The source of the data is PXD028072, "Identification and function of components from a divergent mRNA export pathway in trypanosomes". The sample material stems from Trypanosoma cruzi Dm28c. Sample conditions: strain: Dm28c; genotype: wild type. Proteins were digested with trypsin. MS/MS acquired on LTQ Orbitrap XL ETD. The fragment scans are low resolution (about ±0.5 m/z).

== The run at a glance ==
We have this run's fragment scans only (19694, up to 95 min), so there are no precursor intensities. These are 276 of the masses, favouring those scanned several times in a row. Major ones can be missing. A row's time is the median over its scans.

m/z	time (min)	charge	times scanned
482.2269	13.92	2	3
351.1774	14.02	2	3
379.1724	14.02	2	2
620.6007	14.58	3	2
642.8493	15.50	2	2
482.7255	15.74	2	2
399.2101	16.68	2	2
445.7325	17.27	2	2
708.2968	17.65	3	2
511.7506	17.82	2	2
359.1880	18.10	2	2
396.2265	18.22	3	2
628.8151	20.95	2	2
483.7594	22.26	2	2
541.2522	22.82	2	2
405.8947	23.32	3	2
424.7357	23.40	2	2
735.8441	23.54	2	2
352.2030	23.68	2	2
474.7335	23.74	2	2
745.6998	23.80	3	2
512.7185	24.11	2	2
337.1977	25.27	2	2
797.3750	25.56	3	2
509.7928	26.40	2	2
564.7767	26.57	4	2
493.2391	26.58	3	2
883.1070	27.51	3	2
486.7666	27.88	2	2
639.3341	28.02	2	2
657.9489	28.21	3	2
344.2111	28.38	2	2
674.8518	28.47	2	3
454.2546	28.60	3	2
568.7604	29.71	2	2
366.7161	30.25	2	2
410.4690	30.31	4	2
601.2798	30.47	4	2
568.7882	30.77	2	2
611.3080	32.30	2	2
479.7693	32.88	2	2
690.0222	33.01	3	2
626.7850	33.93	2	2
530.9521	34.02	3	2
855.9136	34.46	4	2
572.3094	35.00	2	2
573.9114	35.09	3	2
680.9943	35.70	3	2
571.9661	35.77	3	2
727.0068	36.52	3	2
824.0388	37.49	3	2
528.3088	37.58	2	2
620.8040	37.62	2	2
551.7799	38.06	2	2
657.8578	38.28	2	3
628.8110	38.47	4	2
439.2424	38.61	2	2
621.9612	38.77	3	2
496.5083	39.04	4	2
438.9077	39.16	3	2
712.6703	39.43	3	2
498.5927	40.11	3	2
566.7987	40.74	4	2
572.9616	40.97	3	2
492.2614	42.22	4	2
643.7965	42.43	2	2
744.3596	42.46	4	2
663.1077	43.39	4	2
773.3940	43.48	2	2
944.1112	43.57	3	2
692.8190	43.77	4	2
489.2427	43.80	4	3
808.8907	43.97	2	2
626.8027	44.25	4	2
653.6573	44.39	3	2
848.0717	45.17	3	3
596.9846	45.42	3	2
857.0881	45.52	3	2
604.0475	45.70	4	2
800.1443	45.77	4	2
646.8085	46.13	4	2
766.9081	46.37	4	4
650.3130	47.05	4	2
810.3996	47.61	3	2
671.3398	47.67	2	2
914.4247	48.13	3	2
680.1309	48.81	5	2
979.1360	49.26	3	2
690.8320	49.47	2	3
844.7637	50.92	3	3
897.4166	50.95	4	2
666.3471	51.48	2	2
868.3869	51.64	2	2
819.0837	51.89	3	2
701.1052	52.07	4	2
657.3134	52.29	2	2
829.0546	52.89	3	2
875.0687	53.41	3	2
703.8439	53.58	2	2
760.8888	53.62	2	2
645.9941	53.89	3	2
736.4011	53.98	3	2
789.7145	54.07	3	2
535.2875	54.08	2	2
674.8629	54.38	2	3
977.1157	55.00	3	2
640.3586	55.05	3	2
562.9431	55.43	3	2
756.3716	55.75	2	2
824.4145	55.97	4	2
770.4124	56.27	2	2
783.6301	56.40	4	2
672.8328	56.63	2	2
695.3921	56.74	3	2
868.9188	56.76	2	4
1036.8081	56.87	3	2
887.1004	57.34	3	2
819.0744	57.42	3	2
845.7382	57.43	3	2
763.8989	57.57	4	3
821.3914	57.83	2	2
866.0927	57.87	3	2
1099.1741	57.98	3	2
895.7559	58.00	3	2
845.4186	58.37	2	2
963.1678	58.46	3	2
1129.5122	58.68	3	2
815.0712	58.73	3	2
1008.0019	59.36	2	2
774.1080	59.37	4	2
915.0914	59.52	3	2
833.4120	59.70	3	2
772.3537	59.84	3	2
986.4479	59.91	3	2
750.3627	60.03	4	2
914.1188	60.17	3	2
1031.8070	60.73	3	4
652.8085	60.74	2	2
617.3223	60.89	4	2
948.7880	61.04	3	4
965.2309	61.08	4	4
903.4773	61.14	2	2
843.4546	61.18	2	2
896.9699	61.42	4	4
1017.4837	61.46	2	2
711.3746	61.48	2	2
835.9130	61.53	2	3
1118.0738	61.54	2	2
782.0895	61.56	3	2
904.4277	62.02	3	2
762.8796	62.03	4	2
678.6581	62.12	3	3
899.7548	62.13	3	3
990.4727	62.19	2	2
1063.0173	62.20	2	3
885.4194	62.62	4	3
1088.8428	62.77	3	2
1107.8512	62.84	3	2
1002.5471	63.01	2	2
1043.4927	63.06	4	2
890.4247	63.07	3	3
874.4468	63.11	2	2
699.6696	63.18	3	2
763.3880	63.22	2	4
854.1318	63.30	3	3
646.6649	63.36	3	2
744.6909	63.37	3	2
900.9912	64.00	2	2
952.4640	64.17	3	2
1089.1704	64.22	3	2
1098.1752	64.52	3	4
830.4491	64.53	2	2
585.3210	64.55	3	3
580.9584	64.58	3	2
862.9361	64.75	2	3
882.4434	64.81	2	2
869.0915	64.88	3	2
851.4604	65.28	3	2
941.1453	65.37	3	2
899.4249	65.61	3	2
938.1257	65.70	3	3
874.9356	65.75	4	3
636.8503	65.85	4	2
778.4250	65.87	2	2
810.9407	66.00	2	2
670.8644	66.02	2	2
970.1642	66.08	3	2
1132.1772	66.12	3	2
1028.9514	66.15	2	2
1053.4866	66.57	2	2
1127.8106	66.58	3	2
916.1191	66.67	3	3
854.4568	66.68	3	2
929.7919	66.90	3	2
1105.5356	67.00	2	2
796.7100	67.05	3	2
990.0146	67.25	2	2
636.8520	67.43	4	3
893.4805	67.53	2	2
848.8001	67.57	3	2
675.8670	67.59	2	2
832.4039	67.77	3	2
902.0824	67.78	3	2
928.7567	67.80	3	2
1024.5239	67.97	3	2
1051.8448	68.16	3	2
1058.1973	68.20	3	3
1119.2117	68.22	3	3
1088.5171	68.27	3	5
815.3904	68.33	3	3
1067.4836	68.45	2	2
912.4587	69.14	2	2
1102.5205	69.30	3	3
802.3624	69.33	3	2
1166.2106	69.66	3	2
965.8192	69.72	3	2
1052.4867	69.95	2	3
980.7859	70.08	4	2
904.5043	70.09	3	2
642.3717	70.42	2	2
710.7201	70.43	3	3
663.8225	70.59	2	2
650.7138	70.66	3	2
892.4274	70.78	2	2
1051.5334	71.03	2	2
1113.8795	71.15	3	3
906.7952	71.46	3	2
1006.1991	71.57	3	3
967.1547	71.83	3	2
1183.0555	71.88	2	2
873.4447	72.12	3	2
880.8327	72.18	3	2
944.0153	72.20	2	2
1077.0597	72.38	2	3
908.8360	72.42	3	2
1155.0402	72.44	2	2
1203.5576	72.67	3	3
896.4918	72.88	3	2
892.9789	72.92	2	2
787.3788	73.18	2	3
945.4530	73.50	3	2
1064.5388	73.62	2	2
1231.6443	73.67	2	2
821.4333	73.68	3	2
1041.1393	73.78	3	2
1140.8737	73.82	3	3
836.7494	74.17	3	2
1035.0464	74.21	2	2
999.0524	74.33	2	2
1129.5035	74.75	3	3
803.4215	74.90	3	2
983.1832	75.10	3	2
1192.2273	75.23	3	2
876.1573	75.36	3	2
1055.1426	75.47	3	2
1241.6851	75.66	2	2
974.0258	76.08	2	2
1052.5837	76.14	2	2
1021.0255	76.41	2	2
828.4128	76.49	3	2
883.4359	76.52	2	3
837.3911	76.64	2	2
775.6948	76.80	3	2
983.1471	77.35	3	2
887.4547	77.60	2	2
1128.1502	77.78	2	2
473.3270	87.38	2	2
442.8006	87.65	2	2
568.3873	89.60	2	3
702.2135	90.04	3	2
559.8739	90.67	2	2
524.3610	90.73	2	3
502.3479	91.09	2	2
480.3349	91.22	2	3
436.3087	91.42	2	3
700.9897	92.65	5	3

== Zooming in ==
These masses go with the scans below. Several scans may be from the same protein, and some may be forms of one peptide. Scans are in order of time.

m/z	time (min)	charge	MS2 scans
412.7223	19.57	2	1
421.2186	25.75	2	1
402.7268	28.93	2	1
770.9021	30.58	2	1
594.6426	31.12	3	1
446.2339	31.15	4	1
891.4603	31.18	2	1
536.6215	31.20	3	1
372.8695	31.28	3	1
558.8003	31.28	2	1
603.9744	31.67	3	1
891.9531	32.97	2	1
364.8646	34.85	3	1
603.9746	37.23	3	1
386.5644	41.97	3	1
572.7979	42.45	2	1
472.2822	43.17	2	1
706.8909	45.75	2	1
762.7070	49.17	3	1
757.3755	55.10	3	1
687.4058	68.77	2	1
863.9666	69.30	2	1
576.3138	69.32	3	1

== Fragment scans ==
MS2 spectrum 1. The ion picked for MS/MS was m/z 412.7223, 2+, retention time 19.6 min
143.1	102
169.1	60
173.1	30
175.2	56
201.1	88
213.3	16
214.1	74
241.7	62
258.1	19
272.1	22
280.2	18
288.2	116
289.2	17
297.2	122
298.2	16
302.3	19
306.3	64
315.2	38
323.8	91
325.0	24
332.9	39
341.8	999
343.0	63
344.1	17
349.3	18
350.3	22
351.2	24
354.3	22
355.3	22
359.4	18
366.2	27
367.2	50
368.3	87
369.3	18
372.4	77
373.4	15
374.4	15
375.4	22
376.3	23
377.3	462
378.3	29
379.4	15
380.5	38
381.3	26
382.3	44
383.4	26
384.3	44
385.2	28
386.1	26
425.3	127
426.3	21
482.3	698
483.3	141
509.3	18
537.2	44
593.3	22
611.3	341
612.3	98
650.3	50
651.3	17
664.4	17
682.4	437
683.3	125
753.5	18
Peak annotations: 341.8 (y6²⁺) | 482.3 (y4) | 377.3 (y7²⁺) | 682.4 (y6) | 611.3 (y5) | 483.3 (y4 13C) | 425.3 (y3) | 683.3 (y6 13C) | 297.2 (y5-H2O²⁺) | 288.2 (y2) | 143.1 (b2) | 612.3 (y5 13C) | 368.3 (y7-H2O²⁺) | 214.1 (b3) | 241.7 (y4²⁺) | 175.2 (y1) | 650.3 (b7) | 537.2 (b6) | 315.2 (a4) | 593.3 (y5-H2O) | 426.3 (y3 13C) | 651.3 (b7 13C)
Suggested sequence: AAAEGHLR [0.99]
From: Glyceraldehyde-3-phosphate dehydrogenase, glycosomal (P22513)

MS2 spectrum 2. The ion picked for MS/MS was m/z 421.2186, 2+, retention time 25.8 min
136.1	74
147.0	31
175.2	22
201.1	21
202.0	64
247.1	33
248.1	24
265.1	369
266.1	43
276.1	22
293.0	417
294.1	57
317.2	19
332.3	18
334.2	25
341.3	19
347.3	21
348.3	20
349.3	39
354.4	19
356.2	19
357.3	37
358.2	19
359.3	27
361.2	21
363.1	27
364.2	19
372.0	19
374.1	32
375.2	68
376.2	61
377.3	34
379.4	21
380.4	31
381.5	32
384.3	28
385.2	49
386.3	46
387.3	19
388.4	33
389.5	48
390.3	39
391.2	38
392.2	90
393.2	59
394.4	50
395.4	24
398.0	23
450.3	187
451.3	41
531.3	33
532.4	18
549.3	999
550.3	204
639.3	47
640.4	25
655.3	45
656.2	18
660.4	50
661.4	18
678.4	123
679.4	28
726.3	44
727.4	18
Peak annotations: 549.3 (y5) | 293.0 (b2) | 265.1 (a2) | 550.3 (y5 13C) | 450.3 (y4) | 678.4 (y6) | 392.2 (b3) | 660.4 (y6-H2O) | 451.3 (y4 13C) | 349.3 (y3) | 531.3 (y5-H2O) | 374.1 (b3-H2O) | 147.0 (y1) | 679.4 (y6 13C) | 248.1 (y2)
Suggested sequence: YEVTTTK [0.99]
From: Glyceraldehyde-3-phosphate dehydrogenase, glycosomal (P22513)

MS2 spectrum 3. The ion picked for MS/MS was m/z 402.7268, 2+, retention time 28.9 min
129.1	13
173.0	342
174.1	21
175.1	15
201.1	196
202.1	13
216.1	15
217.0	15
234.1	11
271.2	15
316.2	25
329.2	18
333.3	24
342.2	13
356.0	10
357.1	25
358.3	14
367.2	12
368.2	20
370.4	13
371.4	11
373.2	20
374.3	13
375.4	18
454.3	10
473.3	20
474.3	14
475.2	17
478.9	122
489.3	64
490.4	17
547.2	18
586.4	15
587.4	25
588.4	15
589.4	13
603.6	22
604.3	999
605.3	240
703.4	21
Peak annotations: 604.3 (y6) | 173.0 (a2) | 605.3 (y6 13C) | 201.1 (b2) | 489.3 (y5) | 587.4 (y6-NH3) | 333.3 (y3) | 703.4 (y7) | 490.4 (y5 13C)
Suggested sequence: TVDGVSVK [0.99]
From: Glyceraldehyde-3-phosphate dehydrogenase, glycosomal (P22513)

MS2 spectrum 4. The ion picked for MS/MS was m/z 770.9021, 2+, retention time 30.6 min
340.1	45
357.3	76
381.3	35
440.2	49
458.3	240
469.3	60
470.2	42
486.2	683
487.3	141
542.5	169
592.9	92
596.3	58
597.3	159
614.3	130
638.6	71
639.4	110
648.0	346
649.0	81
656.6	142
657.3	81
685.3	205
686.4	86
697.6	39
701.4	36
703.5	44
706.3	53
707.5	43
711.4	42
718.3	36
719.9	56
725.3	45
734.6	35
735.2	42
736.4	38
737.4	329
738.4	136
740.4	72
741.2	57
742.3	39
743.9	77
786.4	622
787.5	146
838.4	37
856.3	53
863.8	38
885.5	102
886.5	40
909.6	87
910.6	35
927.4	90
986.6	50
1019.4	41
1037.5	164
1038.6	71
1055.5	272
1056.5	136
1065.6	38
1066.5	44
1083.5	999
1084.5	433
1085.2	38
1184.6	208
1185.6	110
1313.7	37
Peak annotations: 1083.5 (y10) | 486.2 (y4) | 786.4 (y7) | 1084.5 (y10 13C) | 648.0 (y12-H2O²⁺) | 737.4 (b7-H2O) | 1055.5 (b10) | 458.3 (b4) | 1184.6 (y11) | 685.3 (y6) | 542.5 (y10²⁺) | 1037.5 (b10-H2O) | 597.3 (y5-NH3) | 787.5 (y7 13C) | 487.3 (y4 13C) | 1056.5 (b10 13C) | 738.4 (b7-H2O 13C) | 614.3 (y5) | 639.4 (b6-NH3) | 1185.6 (y11 13C) | 885.5 (y8) | 592.9 (y11²⁺) | 927.4 (b9) | 909.6 (b9-H2O) | 686.4 (y6 13C) | 657.3 (y12²⁺) | 357.3 (b3) | 469.3 (y4-NH3) | 596.3 (y5-H2O) | 856.3 (b8) | 986.6 (y9) | 440.2 (b4-H2O) | 340.1 (b3-NH3) | 1066.5 (y10-NH3) | 886.5 (y8 13C) | 1065.6 (y10-H2O) | 838.4 (b8-H2O)
Suggested sequence: VEQTPTVTAQPNQK [0.99]
From: Thymidylate kinase-like domain-containing protein (TCDM_14430, V5D316)

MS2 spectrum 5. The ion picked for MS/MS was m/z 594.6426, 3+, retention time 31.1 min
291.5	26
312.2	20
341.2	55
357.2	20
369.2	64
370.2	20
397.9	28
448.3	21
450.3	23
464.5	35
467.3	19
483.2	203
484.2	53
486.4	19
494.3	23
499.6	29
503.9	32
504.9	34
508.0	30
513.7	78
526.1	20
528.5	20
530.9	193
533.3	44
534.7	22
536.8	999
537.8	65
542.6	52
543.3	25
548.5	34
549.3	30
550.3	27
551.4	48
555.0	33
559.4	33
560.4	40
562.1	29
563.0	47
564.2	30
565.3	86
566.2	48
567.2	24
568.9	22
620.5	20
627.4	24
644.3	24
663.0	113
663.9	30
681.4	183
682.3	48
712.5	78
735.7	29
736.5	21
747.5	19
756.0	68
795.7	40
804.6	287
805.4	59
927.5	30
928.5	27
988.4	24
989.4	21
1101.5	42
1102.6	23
Peak annotations: 536.8 (y15³⁺ or b16³⁺) | 804.6 (y15²⁺ or b16²⁺) | 483.2 (y4) | 681.4 (y6) | 663.0 (y12²⁺) | 565.3 (y5-NH3) | 712.5 (y13²⁺) | 756.0 (y14²⁺) | 369.2 (y3) | 484.2 (y4 13C) | 682.3 (y6 13C) | 551.4 (b11²⁺) | 1101.5 (b11) | 988.4 (b10) | 627.4 (y11²⁺) | 1102.6 (b11 13C) | 448.3 (y8²⁺) | 312.2 (y2) | 370.2 (y3 13C)
Suggested sequence: SSPSVAKDDTLVVNGHR [0.99]
From: Glyceraldehyde-3-phosphate dehydrogenase, glycosomal (P22513)

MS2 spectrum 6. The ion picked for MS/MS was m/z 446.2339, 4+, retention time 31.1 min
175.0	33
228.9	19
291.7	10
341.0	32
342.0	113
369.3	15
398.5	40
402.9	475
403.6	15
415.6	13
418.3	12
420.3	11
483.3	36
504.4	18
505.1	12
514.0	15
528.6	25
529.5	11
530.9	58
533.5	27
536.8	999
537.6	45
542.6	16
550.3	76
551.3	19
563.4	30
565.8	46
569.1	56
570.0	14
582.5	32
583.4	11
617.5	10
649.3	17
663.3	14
Peak annotations: 536.8 (y15³⁺ or b16³⁺) | 342.0 (b4-NH3) | 565.8 (y16³⁺) | 483.3 (y4) | 582.5 (y5) | 563.4 (y10²⁺) | 583.4 (y5 13C)
Suggested sequence: SSPSVAKDDTLVVNGHR [0.99]
From: Glyceraldehyde-3-phosphate dehydrogenase, glycosomal (P22513)

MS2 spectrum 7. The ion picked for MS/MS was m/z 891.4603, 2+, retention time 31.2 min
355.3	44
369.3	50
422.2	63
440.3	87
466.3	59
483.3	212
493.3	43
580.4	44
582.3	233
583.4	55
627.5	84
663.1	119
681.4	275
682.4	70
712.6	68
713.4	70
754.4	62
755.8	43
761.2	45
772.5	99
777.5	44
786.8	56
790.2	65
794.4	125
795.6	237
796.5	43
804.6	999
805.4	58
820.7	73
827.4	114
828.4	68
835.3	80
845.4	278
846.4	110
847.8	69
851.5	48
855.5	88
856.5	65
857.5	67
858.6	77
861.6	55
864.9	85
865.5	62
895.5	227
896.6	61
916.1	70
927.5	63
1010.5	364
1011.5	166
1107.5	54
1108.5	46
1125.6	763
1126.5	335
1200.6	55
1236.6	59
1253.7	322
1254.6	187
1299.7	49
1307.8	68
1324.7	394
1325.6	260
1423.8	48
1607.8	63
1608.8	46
The same neutral mass as scan 5, at another charge and at about the same time. Recurring here: that scan's y3, y4, y6, y11²⁺, y12²⁺ and y13²⁺.
Peak annotations: 804.6 (y15²⁺ or b16²⁺) | 1125.6 (y10) | 1324.7 (y12) | 1010.5 (y9) | 1126.5 (y10 13C) | 1253.7 (y11) | 681.4 (y6) | 1325.6 (y12 13C) | 795.6 (y15-H2O²⁺ or b16-H2O²⁺) | 582.3 (y5) | 895.5 (y8) | 483.3 (y4) | 1254.6 (y11 13C) | 1011.5 (y9 13C) | 794.4 (y7) | 663.1 (y12²⁺) | 772.5 (b8) | 440.3 (b5-H2O) | 627.5 (y11²⁺) | 682.4 (y6 13C) | 712.6 (y13²⁺) | 1307.8 (y12-NH3) | 754.4 (b8-H2O) | 896.6 (y8 13C) | 466.3 (y4-NH3) | 1236.6 (y11-NH3) | 583.4 (y5 13C) | 1200.6 (b12) | 1107.5 (y10-H2O) | 369.3 (y3) | 1299.7 (b13) | 1423.8 (y13) | 777.5 (y7-NH3)
Suggested sequence: SSPSVAKDDTLVVNGHR [0.99]
From: Glyceraldehyde-3-phosphate dehydrogenase, glycosomal (P22513)

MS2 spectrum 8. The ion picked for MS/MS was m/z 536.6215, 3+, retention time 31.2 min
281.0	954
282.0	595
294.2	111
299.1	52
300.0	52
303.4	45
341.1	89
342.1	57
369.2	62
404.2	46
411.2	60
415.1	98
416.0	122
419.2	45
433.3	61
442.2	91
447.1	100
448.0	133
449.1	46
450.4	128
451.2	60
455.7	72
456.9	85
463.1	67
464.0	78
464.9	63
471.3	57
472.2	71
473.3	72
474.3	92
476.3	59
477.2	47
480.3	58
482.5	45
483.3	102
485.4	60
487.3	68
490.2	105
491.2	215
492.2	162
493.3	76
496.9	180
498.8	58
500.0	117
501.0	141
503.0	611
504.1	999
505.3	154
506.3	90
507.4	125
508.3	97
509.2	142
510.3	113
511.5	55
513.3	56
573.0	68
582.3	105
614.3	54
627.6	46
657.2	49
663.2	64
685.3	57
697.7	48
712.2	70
Peak annotations: 294.2 (y2-H2O) | 582.3 (y5) | 483.3 (y4 or b5) | 369.2 (y3)
Suggested sequence: PSVAKDDTLVVNGHR [0.55]
From: Glyceraldehyde-3-phosphate dehydrogenase, glycosomal (P22513), if the peptide is right

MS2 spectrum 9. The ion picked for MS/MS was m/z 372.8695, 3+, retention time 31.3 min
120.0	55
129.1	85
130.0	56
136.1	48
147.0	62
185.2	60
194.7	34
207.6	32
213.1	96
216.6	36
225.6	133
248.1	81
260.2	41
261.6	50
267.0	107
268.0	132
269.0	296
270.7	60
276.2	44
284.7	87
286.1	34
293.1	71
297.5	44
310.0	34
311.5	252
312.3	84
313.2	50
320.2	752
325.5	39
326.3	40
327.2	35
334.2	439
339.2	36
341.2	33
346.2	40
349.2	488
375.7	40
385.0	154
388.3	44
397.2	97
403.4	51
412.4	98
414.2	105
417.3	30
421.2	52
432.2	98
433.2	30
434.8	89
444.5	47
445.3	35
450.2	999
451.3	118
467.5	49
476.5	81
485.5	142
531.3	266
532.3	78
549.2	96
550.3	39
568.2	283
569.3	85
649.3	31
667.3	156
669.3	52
Compared with scan 2, this peptide measures about 275.16 Da heavier. Recurring here: scan 2's y1, y2, y3, y4 and y5. Shifted by that mass: scan 2's b2 to 568.2 (b4 here), b3 to 667.3 (b5 here).
Peak annotations: 450.2 (y4) | 349.2 (y3) | 334.2 (b5²⁺) | 568.2 (b4) | 531.3 (y5-H2O) | 667.3 (b5) | 385.0 (b6²⁺) | 485.5 (y8²⁺ or b8²⁺) | 225.6 (y4²⁺) | 451.3 (y4 13C) | 432.2 (y4-H2O) | 549.2 (y5) | 284.7 (b4²⁺) | 569.3 (b4 13C) | 129.1 (y1-H2O) | 248.1 (y2) | 147.0 (y1) | 136.1 (immonium Y) | 276.2 (b2) | 550.3 (y5 13C)
Suggested sequence: FKYEVTTTK [0.99]
From: Glyceraldehyde-3-phosphate dehydrogenase, glycosomal (P22513)

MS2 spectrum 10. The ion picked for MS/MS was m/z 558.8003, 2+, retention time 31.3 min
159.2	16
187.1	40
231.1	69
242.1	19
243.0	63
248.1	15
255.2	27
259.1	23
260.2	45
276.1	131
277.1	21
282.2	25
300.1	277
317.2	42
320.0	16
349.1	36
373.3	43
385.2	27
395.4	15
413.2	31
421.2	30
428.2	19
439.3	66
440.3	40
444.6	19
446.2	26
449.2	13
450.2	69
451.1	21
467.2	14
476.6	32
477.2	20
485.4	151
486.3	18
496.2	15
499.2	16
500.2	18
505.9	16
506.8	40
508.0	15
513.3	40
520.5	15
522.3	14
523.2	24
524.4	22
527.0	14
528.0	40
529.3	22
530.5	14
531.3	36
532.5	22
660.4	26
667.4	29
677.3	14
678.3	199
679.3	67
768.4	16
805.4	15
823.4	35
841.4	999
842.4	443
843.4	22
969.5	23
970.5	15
The same neutral mass as scan 9, in a different charge state and at about the same time. The peaks in common include that scan's b2, b5, y3 and y4.
Peak annotations: 841.4 (y7) | 842.4 (y7 13C) | 678.3 (y6) | 485.4 (y8²⁺) | 276.1 (b2) | 450.2 (y4) | 231.1 (y2-NH3) | 679.3 (y6 13C) | 439.3 (b3) | 531.3 (y5-H2O) | 349.1 (y3) | 823.4 (y7-H2O) | 667.4 (b5) | 259.1 (b2-NH3) | 969.5 (y8) | 451.1 (y4 13C)
Suggested sequence: FKYEVTTTK [0.99]
From: Glyceraldehyde-3-phosphate dehydrogenase, glycosomal (P22513)

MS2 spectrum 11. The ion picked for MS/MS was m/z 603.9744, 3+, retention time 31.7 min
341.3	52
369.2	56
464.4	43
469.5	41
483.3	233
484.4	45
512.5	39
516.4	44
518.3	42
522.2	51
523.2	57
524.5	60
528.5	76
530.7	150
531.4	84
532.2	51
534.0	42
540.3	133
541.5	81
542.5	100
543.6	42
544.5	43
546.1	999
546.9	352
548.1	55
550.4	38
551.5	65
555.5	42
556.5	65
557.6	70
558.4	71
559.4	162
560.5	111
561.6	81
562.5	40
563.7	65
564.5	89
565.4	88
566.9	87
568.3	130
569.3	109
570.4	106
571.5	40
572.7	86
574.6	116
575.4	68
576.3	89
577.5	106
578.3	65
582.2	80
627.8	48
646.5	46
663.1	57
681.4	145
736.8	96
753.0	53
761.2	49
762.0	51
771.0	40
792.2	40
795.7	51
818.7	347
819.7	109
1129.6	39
Against scan 7, the neutral mass is about 28.00 Da heavier. Shared peaks include scan 7's y4, y5 and y6.
Peak annotations: 546.1 (y15³⁺ or b16³⁺) | 818.7 (y15²⁺ or b16²⁺) | 483.3 (y4) | 681.4 (y6) | 582.2 (y5) | 484.4 (y4 13C) | 1129.6 (b11)
Suggested sequence: SSPS(fo)VAKDDTLVVNGHR [0.50]; else S(fo)SPSVAKDDTLVVNGHR [0.10]; else SS(fo)PSVAKDDTLVVNGHR [0.10]; else (fo)-SSPSVAKDDTLVVNGHR [0.10]
The fragments leave the site open.
From: Glyceraldehyde-3-phosphate dehydrogenase, glycosomal (P22513)

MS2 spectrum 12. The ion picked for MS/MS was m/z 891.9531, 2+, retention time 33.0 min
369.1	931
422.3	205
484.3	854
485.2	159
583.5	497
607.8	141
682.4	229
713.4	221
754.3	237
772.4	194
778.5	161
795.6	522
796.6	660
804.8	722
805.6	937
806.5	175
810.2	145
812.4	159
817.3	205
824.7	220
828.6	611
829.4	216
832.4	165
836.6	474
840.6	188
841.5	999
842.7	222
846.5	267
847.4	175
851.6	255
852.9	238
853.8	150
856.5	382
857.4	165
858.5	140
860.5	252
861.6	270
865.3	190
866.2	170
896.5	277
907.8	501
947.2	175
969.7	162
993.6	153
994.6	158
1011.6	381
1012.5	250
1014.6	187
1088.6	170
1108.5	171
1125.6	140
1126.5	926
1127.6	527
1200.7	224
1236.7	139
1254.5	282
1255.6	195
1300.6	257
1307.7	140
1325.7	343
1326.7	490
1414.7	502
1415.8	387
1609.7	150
Relative to scan 7, the neutral mass is about 0.99 Da heavier. Recurring here: scan 7's b8, b12 and y3.
Peak annotations: 369.1 (y3) | 1126.5 (y10) | 484.3 (y4) | 804.8 (y15²⁺ or b16²⁺) | 1127.6 (y10 13C) | 795.6 (y7) | 1414.7 (b14) | 583.5 (y5) | 1415.8 (b14 13C) | 1011.6 (y9) | 1325.7 (y12) | 1254.5 (y11) | 896.5 (y8) | 1012.5 (y9 13C) | 754.3 (b8-H2O) | 682.4 (y6) | 1200.7 (b12) | 1255.6 (y11 13C) | 772.4 (b8) | 1108.5 (y10-H2O) | 778.5 (y7-NH3) | 485.2 (y4 13C) | 994.6 (y9-NH3) | 993.6 (y9-H2O) | 1307.7 (y12-H2O) | 1236.7 (y11-H2O)
Suggested sequence: SSPSVAKDDTLVVN(deam)GHR [0.99]
From: Glyceraldehyde-3-phosphate dehydrogenase, glycosomal (P22513)

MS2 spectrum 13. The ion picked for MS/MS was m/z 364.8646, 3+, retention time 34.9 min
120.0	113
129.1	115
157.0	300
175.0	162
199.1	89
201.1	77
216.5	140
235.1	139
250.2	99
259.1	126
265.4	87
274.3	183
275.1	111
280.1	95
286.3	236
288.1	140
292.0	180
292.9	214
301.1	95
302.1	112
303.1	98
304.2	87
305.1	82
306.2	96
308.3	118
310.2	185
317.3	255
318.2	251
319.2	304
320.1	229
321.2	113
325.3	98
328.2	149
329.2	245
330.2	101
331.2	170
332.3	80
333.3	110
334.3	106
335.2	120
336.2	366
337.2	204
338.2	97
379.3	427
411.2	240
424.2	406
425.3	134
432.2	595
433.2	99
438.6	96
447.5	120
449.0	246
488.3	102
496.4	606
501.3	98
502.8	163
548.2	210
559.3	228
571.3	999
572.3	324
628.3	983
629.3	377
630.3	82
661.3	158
Peak annotations: 496.4 (y9²⁺) | 432.2 (y4) | 379.3 (y7²⁺) | 336.2 (b3) | 157.0 (y1-H2O) | 548.2 (b5) | 175.0 (y1) | 661.3 (b6) | 288.1 (y2) | 199.1 (b2)
Suggested sequence: TPHPDLSGIR [0.99]
From: Thymidylate kinase-like domain-containing protein (TCDM_14430, V5D316)

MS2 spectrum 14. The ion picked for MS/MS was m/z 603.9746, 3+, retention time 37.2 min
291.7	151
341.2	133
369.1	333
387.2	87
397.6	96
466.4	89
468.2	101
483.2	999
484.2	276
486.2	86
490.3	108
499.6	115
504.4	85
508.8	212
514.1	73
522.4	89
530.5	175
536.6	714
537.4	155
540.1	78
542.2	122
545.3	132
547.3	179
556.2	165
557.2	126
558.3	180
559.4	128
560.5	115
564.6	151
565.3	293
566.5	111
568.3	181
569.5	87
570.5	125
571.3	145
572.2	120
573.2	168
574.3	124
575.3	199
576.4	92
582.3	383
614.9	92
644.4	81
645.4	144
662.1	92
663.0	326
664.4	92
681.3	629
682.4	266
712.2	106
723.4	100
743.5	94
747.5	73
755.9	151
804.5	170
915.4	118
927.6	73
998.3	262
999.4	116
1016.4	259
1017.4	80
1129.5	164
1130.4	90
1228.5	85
Relative to scan 7, this peptide measures about 28.00 Da heavier. The peaks in common include that scan's y3, y4, y5, y6 and y12²⁺. Moved by the same mass: scan 7's b12 to 1228.5.
Peak annotations: 483.2 (y4) | 536.6 (y15³⁺) | 681.3 (y6) | 582.3 (y5) | 369.1 (y3) | 663.0 (y12²⁺) | 565.3 (b11²⁺) | 484.2 (y4 13C) | 682.4 (y6 13C) | 1016.4 (b10) | 508.8 (b10²⁺) | 804.5 (y15²⁺) | 556.2 (b11-H2O²⁺) | 1129.5 (b11) | 755.9 (y14²⁺) | 291.7 (y5²⁺) | 341.2 (y6²⁺) | 915.4 (b9) | 468.2 (b5-H2O) | 614.9 (b12²⁺) | 664.4 (b13²⁺ or y6-NH3) | 1130.4 (b11 13C) | 387.2 (b4) | 486.2 (b5) | 1228.5 (b12) | 1017.4 (b10 13C)
Suggested sequence: (fo)-SSPSVAKDDTLVVNGHR [0.65]; else SS(fo)PSVAKDDTLVVNGHR [0.10]; else S(fo)SPSVAKDDTLVVNGHR [0.10]
The fragments leave the site open.
From: Glyceraldehyde-3-phosphate dehydrogenase, glycosomal (P22513)

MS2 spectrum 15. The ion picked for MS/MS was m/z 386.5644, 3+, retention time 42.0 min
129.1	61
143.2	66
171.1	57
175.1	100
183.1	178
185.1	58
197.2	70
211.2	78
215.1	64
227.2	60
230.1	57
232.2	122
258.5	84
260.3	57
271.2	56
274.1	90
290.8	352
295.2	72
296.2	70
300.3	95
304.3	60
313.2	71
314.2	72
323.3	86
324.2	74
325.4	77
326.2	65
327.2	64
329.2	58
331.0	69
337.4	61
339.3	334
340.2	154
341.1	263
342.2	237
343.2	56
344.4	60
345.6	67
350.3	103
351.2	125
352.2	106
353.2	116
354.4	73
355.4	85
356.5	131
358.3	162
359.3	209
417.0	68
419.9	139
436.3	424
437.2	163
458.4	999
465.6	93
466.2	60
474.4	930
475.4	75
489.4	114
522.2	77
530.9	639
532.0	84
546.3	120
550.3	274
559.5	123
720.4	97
Peak annotations: 474.4 (y9²⁺) | 530.9 (y10²⁺) | 436.3 (y4) | 339.3 (b3) | 550.3 (y5) | 183.1 (a2) | 437.2 (y4 13C) | 232.2 (y2) | 175.1 (y1) | 720.4 (y7) | 211.2 (b2) | 215.1 (y2-NH3)
Suggested sequence: PIKVGINGFGR [0.95]
From: Glyceraldehyde-3-phosphate dehydrogenase, glycosomal (P22513)

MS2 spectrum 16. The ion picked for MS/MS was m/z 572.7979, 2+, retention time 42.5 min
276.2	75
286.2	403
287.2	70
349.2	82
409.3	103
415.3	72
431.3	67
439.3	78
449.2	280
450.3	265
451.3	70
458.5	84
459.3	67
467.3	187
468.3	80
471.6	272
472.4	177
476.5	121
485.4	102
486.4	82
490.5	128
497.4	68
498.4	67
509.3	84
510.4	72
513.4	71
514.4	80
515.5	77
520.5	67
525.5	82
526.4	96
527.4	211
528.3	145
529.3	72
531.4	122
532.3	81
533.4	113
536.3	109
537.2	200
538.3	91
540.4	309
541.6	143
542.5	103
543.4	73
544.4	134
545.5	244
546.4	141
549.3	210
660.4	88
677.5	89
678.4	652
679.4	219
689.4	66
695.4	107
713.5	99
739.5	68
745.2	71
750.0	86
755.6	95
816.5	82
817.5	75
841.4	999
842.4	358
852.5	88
Relative to scan 9, this peptide measures about 27.99 Da heavier. Recurring here: scan 9's y3 and y5. Moved by the same mass: scan 9's b5 to 695.4.
Peak annotations: 841.4 (y7) | 678.4 (y6) | 286.2 (b2-H2O) | 842.4 (y7 13C) | 449.2 (b3-H2O) | 450.3 (y4 or b3-NH3) | 679.4 (y6 13C) | 549.3 (y5) | 467.3 (b3) | 695.4 (b5) | 485.4 (y8²⁺) | 349.2 (y3) | 468.3 (b3 13C) | 439.3 (a3) | 276.2 (a2)
Suggested sequence: (fo)-FKYEVTTTK [0.85]
From: Glyceraldehyde-3-phosphate dehydrogenase, glycosomal (P22513)

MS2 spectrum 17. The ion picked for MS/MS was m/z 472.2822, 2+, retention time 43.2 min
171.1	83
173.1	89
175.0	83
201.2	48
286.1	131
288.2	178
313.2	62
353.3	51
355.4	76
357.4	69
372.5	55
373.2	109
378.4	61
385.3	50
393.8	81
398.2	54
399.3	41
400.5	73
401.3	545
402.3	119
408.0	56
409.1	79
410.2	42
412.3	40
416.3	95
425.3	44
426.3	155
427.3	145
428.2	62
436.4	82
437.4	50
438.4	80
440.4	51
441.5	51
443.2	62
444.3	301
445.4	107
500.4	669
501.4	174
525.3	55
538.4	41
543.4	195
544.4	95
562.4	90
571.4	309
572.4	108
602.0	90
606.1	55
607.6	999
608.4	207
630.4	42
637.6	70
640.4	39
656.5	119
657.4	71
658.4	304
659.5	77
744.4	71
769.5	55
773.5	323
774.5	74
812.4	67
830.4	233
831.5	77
Peak annotations: 500.4 (y4) | 401.3 (y3) | 773.5 (y7) | 571.4 (y5) | 658.4 (y6) | 444.3 (b5) | 830.4 (y8) | 543.4 (b6) | 288.2 (y2) | 501.4 (y4 13C) | 426.3 (b5-H2O) | 286.1 (b3) | 656.5 (b7) | 402.3 (y3 13C) | 373.2 (b4) | 572.4 (y5 13C) | 445.4 (b5 13C) | 171.1 (b2) | 175.0 (y1) | 659.5 (y6 13C) | 831.5 (y8 13C) | 774.5 (y7 13C) | 525.3 (b6-H2O) | 769.5 (b8) | 640.4 (y6-H2O)
Suggested sequence: LGDSAVLIR [0.99]
From: Thymidylate kinase-like domain-containing protein (TCDM_14430, V5D316)

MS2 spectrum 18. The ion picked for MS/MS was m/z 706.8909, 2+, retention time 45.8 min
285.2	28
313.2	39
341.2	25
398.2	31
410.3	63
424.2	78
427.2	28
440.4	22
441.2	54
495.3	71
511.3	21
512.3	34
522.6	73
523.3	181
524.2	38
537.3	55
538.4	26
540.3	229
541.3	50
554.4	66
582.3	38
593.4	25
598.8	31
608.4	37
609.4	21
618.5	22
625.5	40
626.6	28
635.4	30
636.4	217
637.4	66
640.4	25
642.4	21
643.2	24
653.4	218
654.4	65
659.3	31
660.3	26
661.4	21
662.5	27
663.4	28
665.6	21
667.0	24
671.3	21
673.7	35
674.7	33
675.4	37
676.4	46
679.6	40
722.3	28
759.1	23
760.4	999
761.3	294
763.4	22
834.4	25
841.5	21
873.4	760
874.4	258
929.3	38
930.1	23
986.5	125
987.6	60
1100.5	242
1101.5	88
Peak annotations: 760.4 (y8) | 873.4 (y9) | 761.3 (y8 13C) | 874.4 (y9 13C) | 1100.5 (y11) | 540.3 (b6) | 653.4 (b7) | 636.4 (b7-NH3) | 523.3 (b6-NH3) | 986.5 (y10) | 1101.5 (y11 13C) | 637.4 (b7-NH3 13C) | 654.4 (b7 13C) | 410.3 (b5-NH3) | 987.6 (y10 13C) | 541.3 (b6 13C) | 313.2 (b4) | 524.2 (b6-NH3 13C) | 512.3 (a6) | 635.4 (b7-H2O) | 285.2 (a4) | 427.2 (b5)
Suggested sequence: AAAVNIIPS(fo)TTGAAK [0.40]; else AAAVNIIPST(fo)TGAAK [0.25]; else AAAVNIIPSTT(fo)GAAK [0.25]
The fragments leave the site open.
From: Glyceraldehyde-3-phosphate dehydrogenase, glycosomal (P22513)

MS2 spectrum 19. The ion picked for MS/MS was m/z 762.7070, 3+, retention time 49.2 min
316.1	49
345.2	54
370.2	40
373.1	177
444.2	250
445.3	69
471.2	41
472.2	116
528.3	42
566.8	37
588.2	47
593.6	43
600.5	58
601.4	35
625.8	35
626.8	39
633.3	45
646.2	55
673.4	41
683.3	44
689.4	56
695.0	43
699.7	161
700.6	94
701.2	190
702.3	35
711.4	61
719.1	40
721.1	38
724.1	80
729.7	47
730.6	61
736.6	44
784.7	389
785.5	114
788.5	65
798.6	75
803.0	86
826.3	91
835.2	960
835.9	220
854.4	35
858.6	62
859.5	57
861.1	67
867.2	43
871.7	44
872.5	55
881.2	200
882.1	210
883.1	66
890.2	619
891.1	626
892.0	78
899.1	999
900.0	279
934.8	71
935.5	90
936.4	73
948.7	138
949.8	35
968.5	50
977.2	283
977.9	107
Peak annotations: 899.1 (y16²⁺) | 835.2 (y15²⁺) | 784.7 (y14²⁺) | 977.2 (y18²⁺) | 701.2 (b7-H2O) | 373.1 (b4-H2O) | 699.7 (y12²⁺) | 948.7 (y17²⁺) | 472.2 (b5-H2O) | 935.5 (y8) | 788.5 (b15²⁺) | 711.4 (y6) | 316.1 (b3-H2O) | 625.8 (y11²⁺)
Suggested sequence: EGFGVQTGLM(ox)TTIHSYTATQK [0.99]
From: Glyceraldehyde-3-phosphate dehydrogenase, glycosomal (P22513)

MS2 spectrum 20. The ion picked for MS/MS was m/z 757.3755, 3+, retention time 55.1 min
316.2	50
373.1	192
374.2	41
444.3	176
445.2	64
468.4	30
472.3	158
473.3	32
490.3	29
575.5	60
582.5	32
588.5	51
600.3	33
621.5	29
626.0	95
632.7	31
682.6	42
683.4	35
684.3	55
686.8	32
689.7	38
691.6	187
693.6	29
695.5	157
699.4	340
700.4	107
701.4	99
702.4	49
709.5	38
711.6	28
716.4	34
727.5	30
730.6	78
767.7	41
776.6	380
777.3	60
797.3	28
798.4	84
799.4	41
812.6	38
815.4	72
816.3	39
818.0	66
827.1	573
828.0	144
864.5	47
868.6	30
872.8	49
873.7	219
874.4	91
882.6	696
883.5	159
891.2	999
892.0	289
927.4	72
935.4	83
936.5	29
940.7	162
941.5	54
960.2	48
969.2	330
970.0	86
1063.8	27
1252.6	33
Compared with scan 19, the neutral mass is about 15.99 Da lighter. Shared peaks include scan 19's y6, y8 and y11²⁺. Moved by the same mass, divided by the ion's charge: that scan's y12²⁺ to 691.6, y14²⁺ to 776.6, y15²⁺ to 827.1, y16²⁺ to 891.2, y17²⁺ to 940.7.
Peak annotations: 891.2 (y16²⁺) | 827.1 (y15²⁺) | 776.6 (y14²⁺) | 969.2 (y18²⁺) | 373.1 (b4-H2O) | 691.6 (y12²⁺) | 940.7 (y17²⁺) | 472.3 (b5-H2O) | 695.5 (y19³⁺) | 626.0 (y11²⁺) | 798.4 (y7) | 935.4 (y8) | 575.5 (y10²⁺) | 316.2 (b3-H2O) | 799.4 (y7 13C) | 374.2 (b4-H2O 13C) | 600.3 (b6-H2O) | 473.3 (b5-H2O 13C) | 490.3 (b5) | 936.5 (y8 13C) | 711.6 (y6)
Suggested sequence: EGFGVQTGLMTTIHSYTATQK [0.99]
From: Glyceraldehyde-3-phosphate dehydrogenase, glycosomal (P22513)

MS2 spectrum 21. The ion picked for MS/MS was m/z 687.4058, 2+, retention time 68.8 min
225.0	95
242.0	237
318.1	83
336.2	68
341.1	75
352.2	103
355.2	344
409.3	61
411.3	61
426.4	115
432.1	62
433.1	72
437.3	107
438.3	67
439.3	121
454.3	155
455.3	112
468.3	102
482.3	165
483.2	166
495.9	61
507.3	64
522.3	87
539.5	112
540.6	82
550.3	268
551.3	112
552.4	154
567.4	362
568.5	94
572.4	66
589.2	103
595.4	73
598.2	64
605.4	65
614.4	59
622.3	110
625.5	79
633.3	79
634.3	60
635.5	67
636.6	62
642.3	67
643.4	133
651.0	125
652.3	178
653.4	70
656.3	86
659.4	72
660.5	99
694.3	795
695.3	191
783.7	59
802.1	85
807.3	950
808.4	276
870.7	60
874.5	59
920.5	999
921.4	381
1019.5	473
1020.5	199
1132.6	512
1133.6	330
Peak annotations: 920.5 (y8) | 807.3 (y7) | 694.3 (y6) | 1132.6 (y10) | 1019.5 (y9) | 921.4 (y8 13C) | 567.4 (b5) | 355.2 (b3) | 1133.6 (y10 13C) | 808.4 (y7 13C) | 550.3 (b5-NH3) | 242.0 (b2) | 1020.5 (y9 13C) | 695.3 (y6 13C) | 482.3 (y4) | 454.3 (b4) | 551.3 (b5-NH3 13C) | 437.3 (b4-NH3) | 225.0 (b2-NH3) | 568.5 (b5 13C) | 318.1 (y3-NH3) | 874.5 (b8-H2O)
Suggested sequence: LQLVLLPDFTSK [0.98]
From: CCDC81 HU domain-containing protein (C4B63_40g130, A0A2V2V901)

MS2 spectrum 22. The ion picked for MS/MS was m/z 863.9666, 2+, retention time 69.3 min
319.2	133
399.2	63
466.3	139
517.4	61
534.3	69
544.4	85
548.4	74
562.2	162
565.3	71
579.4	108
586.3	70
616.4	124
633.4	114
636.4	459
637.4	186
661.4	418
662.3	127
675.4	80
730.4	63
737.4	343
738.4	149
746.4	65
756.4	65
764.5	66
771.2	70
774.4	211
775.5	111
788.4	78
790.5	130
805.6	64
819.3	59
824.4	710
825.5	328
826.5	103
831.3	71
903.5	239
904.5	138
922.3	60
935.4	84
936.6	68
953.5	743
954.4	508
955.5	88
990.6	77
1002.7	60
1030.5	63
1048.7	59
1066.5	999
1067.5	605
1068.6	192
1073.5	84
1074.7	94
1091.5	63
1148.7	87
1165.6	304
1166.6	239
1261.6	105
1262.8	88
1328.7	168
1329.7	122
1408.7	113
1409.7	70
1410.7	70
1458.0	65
Peak annotations: 1066.5 (y10) | 953.5 (y9) | 824.4 (y8) | 1067.5 (y10 13C) | 954.4 (y9 13C) | 636.4 (y6) | 661.4 (b6) | 737.4 (y7) | 825.5 (y8 13C) | 1165.6 (y11) | 903.5 (b8) | 1166.6 (y11 13C) | 774.4 (b7) | 637.4 (y6 13C) | 1328.7 (y12) | 562.2 (b5) | 738.4 (y7 13C) | 466.3 (y4) | 904.5 (b8 13C) | 319.2 (y3) | 662.3 (b6 13C) | 1329.7 (y12 13C) | 633.4 (a6) | 1408.7 (b13) | 775.5 (b7 13C) | 579.4 (y5) | 1261.6 (b12) | 1262.8 (b12 13C) | 1148.7 (b11) | 544.4 (b5-H2O) | 935.4 (y9-H2O) | 1073.5 (b10-H2O) | 990.6 (b9) | 1409.7 (b13 13C) | 534.3 (a5) | 756.4 (b7-H2O) | 746.4 (a7) | 399.2 (b4) | 1091.5 (b10) | 1048.7 (y10-H2O)
Suggested sequence: LGVEYVIESTGLFTAK [0.99]
From: Glyceraldehyde-3-phosphate dehydrogenase, glycosomal (P22513)

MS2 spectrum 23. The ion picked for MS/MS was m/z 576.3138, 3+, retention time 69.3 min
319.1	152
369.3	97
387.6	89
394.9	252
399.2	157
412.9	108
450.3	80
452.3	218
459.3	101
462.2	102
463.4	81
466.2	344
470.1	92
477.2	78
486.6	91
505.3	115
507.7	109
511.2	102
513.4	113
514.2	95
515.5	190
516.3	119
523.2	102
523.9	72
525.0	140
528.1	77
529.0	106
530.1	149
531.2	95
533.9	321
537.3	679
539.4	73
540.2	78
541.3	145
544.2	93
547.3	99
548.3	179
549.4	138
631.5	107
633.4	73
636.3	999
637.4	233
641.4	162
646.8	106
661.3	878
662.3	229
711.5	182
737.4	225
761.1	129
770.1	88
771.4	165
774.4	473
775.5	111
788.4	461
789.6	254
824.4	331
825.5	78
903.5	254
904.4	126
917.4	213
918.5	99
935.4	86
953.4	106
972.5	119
Same neutral mass as scan 22, in a different charge state and at about the same time. The peaks in common include that scan's b7, b8, y3, y4, y6, y7, y8 and y9.
Peak annotations: 636.3 (y6) | 661.3 (b6) | 537.3 (b10-H2O²⁺) | 774.4 (b7) | 466.2 (y4) | 824.4 (y8) | 533.9 (y10²⁺) | 903.5 (b8) | 637.4 (y6 13C) | 662.3 (b6 13C) | 737.4 (y7) | 452.3 (b8²⁺) | 399.2 (b4) | 319.1 (y3) | 904.4 (b8 13C) | 972.5 (b9-H2O) | 775.5 (b7 13C) | 412.9 (y8²⁺) | 631.5 (b12²⁺) | 953.4 (y9) | 369.3 (y7²⁺) | 477.2 (y9²⁺) | 825.5 (y8 13C) | 633.4 (a6)
Suggested sequence: LGVEYVIESTGLFTAK [0.99]
From: Glyceraldehyde-3-phosphate dehydrogenase, glycosomal (P22513)

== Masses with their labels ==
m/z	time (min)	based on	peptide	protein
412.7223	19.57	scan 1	AAAEGHLR	Glyceraldehyde-3-phosphate dehydrogenase, glycosomal (P22513)
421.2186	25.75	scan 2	YEVTTTK	Glyceraldehyde-3-phosphate dehydrogenase, glycosomal (P22513)
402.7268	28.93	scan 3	TVDGVSVK	Glyceraldehyde-3-phosphate dehydrogenase, glycosomal (P22513)
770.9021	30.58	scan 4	VEQTPTVTAQPNQK	Thymidylate kinase-like domain-containing protein (V5D316)
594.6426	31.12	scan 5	SSPSVAKDDTLVVNGHR	Glyceraldehyde-3-phosphate dehydrogenase, glycosomal (P22513)
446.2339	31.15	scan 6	SSPSVAKDDTLVVNGHR	Glyceraldehyde-3-phosphate dehydrogenase, glycosomal (P22513)
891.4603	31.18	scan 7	SSPSVAKDDTLVVNGHR	Glyceraldehyde-3-phosphate dehydrogenase, glycosomal (P22513)
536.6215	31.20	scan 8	PSVAKDDTLVVNGHR (uncertain)	Glyceraldehyde-3-phosphate dehydrogenase, glycosomal (P22513), if the peptide is right
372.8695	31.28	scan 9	FKYEVTTTK	Glyceraldehyde-3-phosphate dehydrogenase, glycosomal (P22513)
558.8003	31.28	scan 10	FKYEVTTTK	Glyceraldehyde-3-phosphate dehydrogenase, glycosomal (P22513)
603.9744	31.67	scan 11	SSPS(fo)VAKDDTLVVNGHR (site uncertain)	Glyceraldehyde-3-phosphate dehydrogenase, glycosomal (P22513)
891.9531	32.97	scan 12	SSPSVAKDDTLVVN(deam)GHR	Glyceraldehyde-3-phosphate dehydrogenase, glycosomal (P22513)
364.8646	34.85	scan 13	TPHPDLSGIR	Thymidylate kinase-like domain-containing protein (V5D316)
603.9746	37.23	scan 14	(fo)-SSPSVAKDDTLVVNGHR (site uncertain)	Glyceraldehyde-3-phosphate dehydrogenase, glycosomal (P22513)
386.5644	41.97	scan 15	PIKVGINGFGR	Glyceraldehyde-3-phosphate dehydrogenase, glycosomal (P22513)
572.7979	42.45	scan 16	(fo)-FKYEVTTTK	Glyceraldehyde-3-phosphate dehydrogenase, glycosomal (P22513)
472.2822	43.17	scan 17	LGDSAVLIR	Thymidylate kinase-like domain-containing protein (V5D316)
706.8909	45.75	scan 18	AAAVNIIPS(fo)TTGAAK (site uncertain)	Glyceraldehyde-3-phosphate dehydrogenase, glycosomal (P22513)
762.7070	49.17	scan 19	EGFGVQTGLM(ox)TTIHSYTATQK	Glyceraldehyde-3-phosphate dehydrogenase, glycosomal (P22513)
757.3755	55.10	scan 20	EGFGVQTGLMTTIHSYTATQK	Glyceraldehyde-3-phosphate dehydrogenase, glycosomal (P22513)
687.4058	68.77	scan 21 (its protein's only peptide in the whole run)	LQLVLLPDFTSK	CCDC81 HU domain-containing protein (A0A2V2V901) (rests on one peptide)
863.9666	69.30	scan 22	LGVEYVIESTGLFTAK	Glyceraldehyde-3-phosphate dehydrogenase, glycosomal (P22513)
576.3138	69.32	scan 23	LGVEYVIESTGLFTAK	Glyceraldehyde-3-phosphate dehydrogenase, glycosomal (P22513)

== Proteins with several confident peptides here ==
- Scans 1, 2, 3, 5, 6, 7, 9, 10, 11, 12, 14, 15, 16, 18, 19, 20, 22 and 23: 9 peptides of Glyceraldehyde-3-phosphate dehydrogenase, glycosomal (P22513). These scans cover residues 2-12, 59-84, 102-125, 181-209 and 216-230 of its 359 residues. Scan 8 may belong here too.
- Scans 4, 13 and 17: 3 peptides of Thymidylate kinase-like domain-containing protein (TCDM_14430, V5D316). These scans cover residues 38-51 and 75-93 of its 261 residues.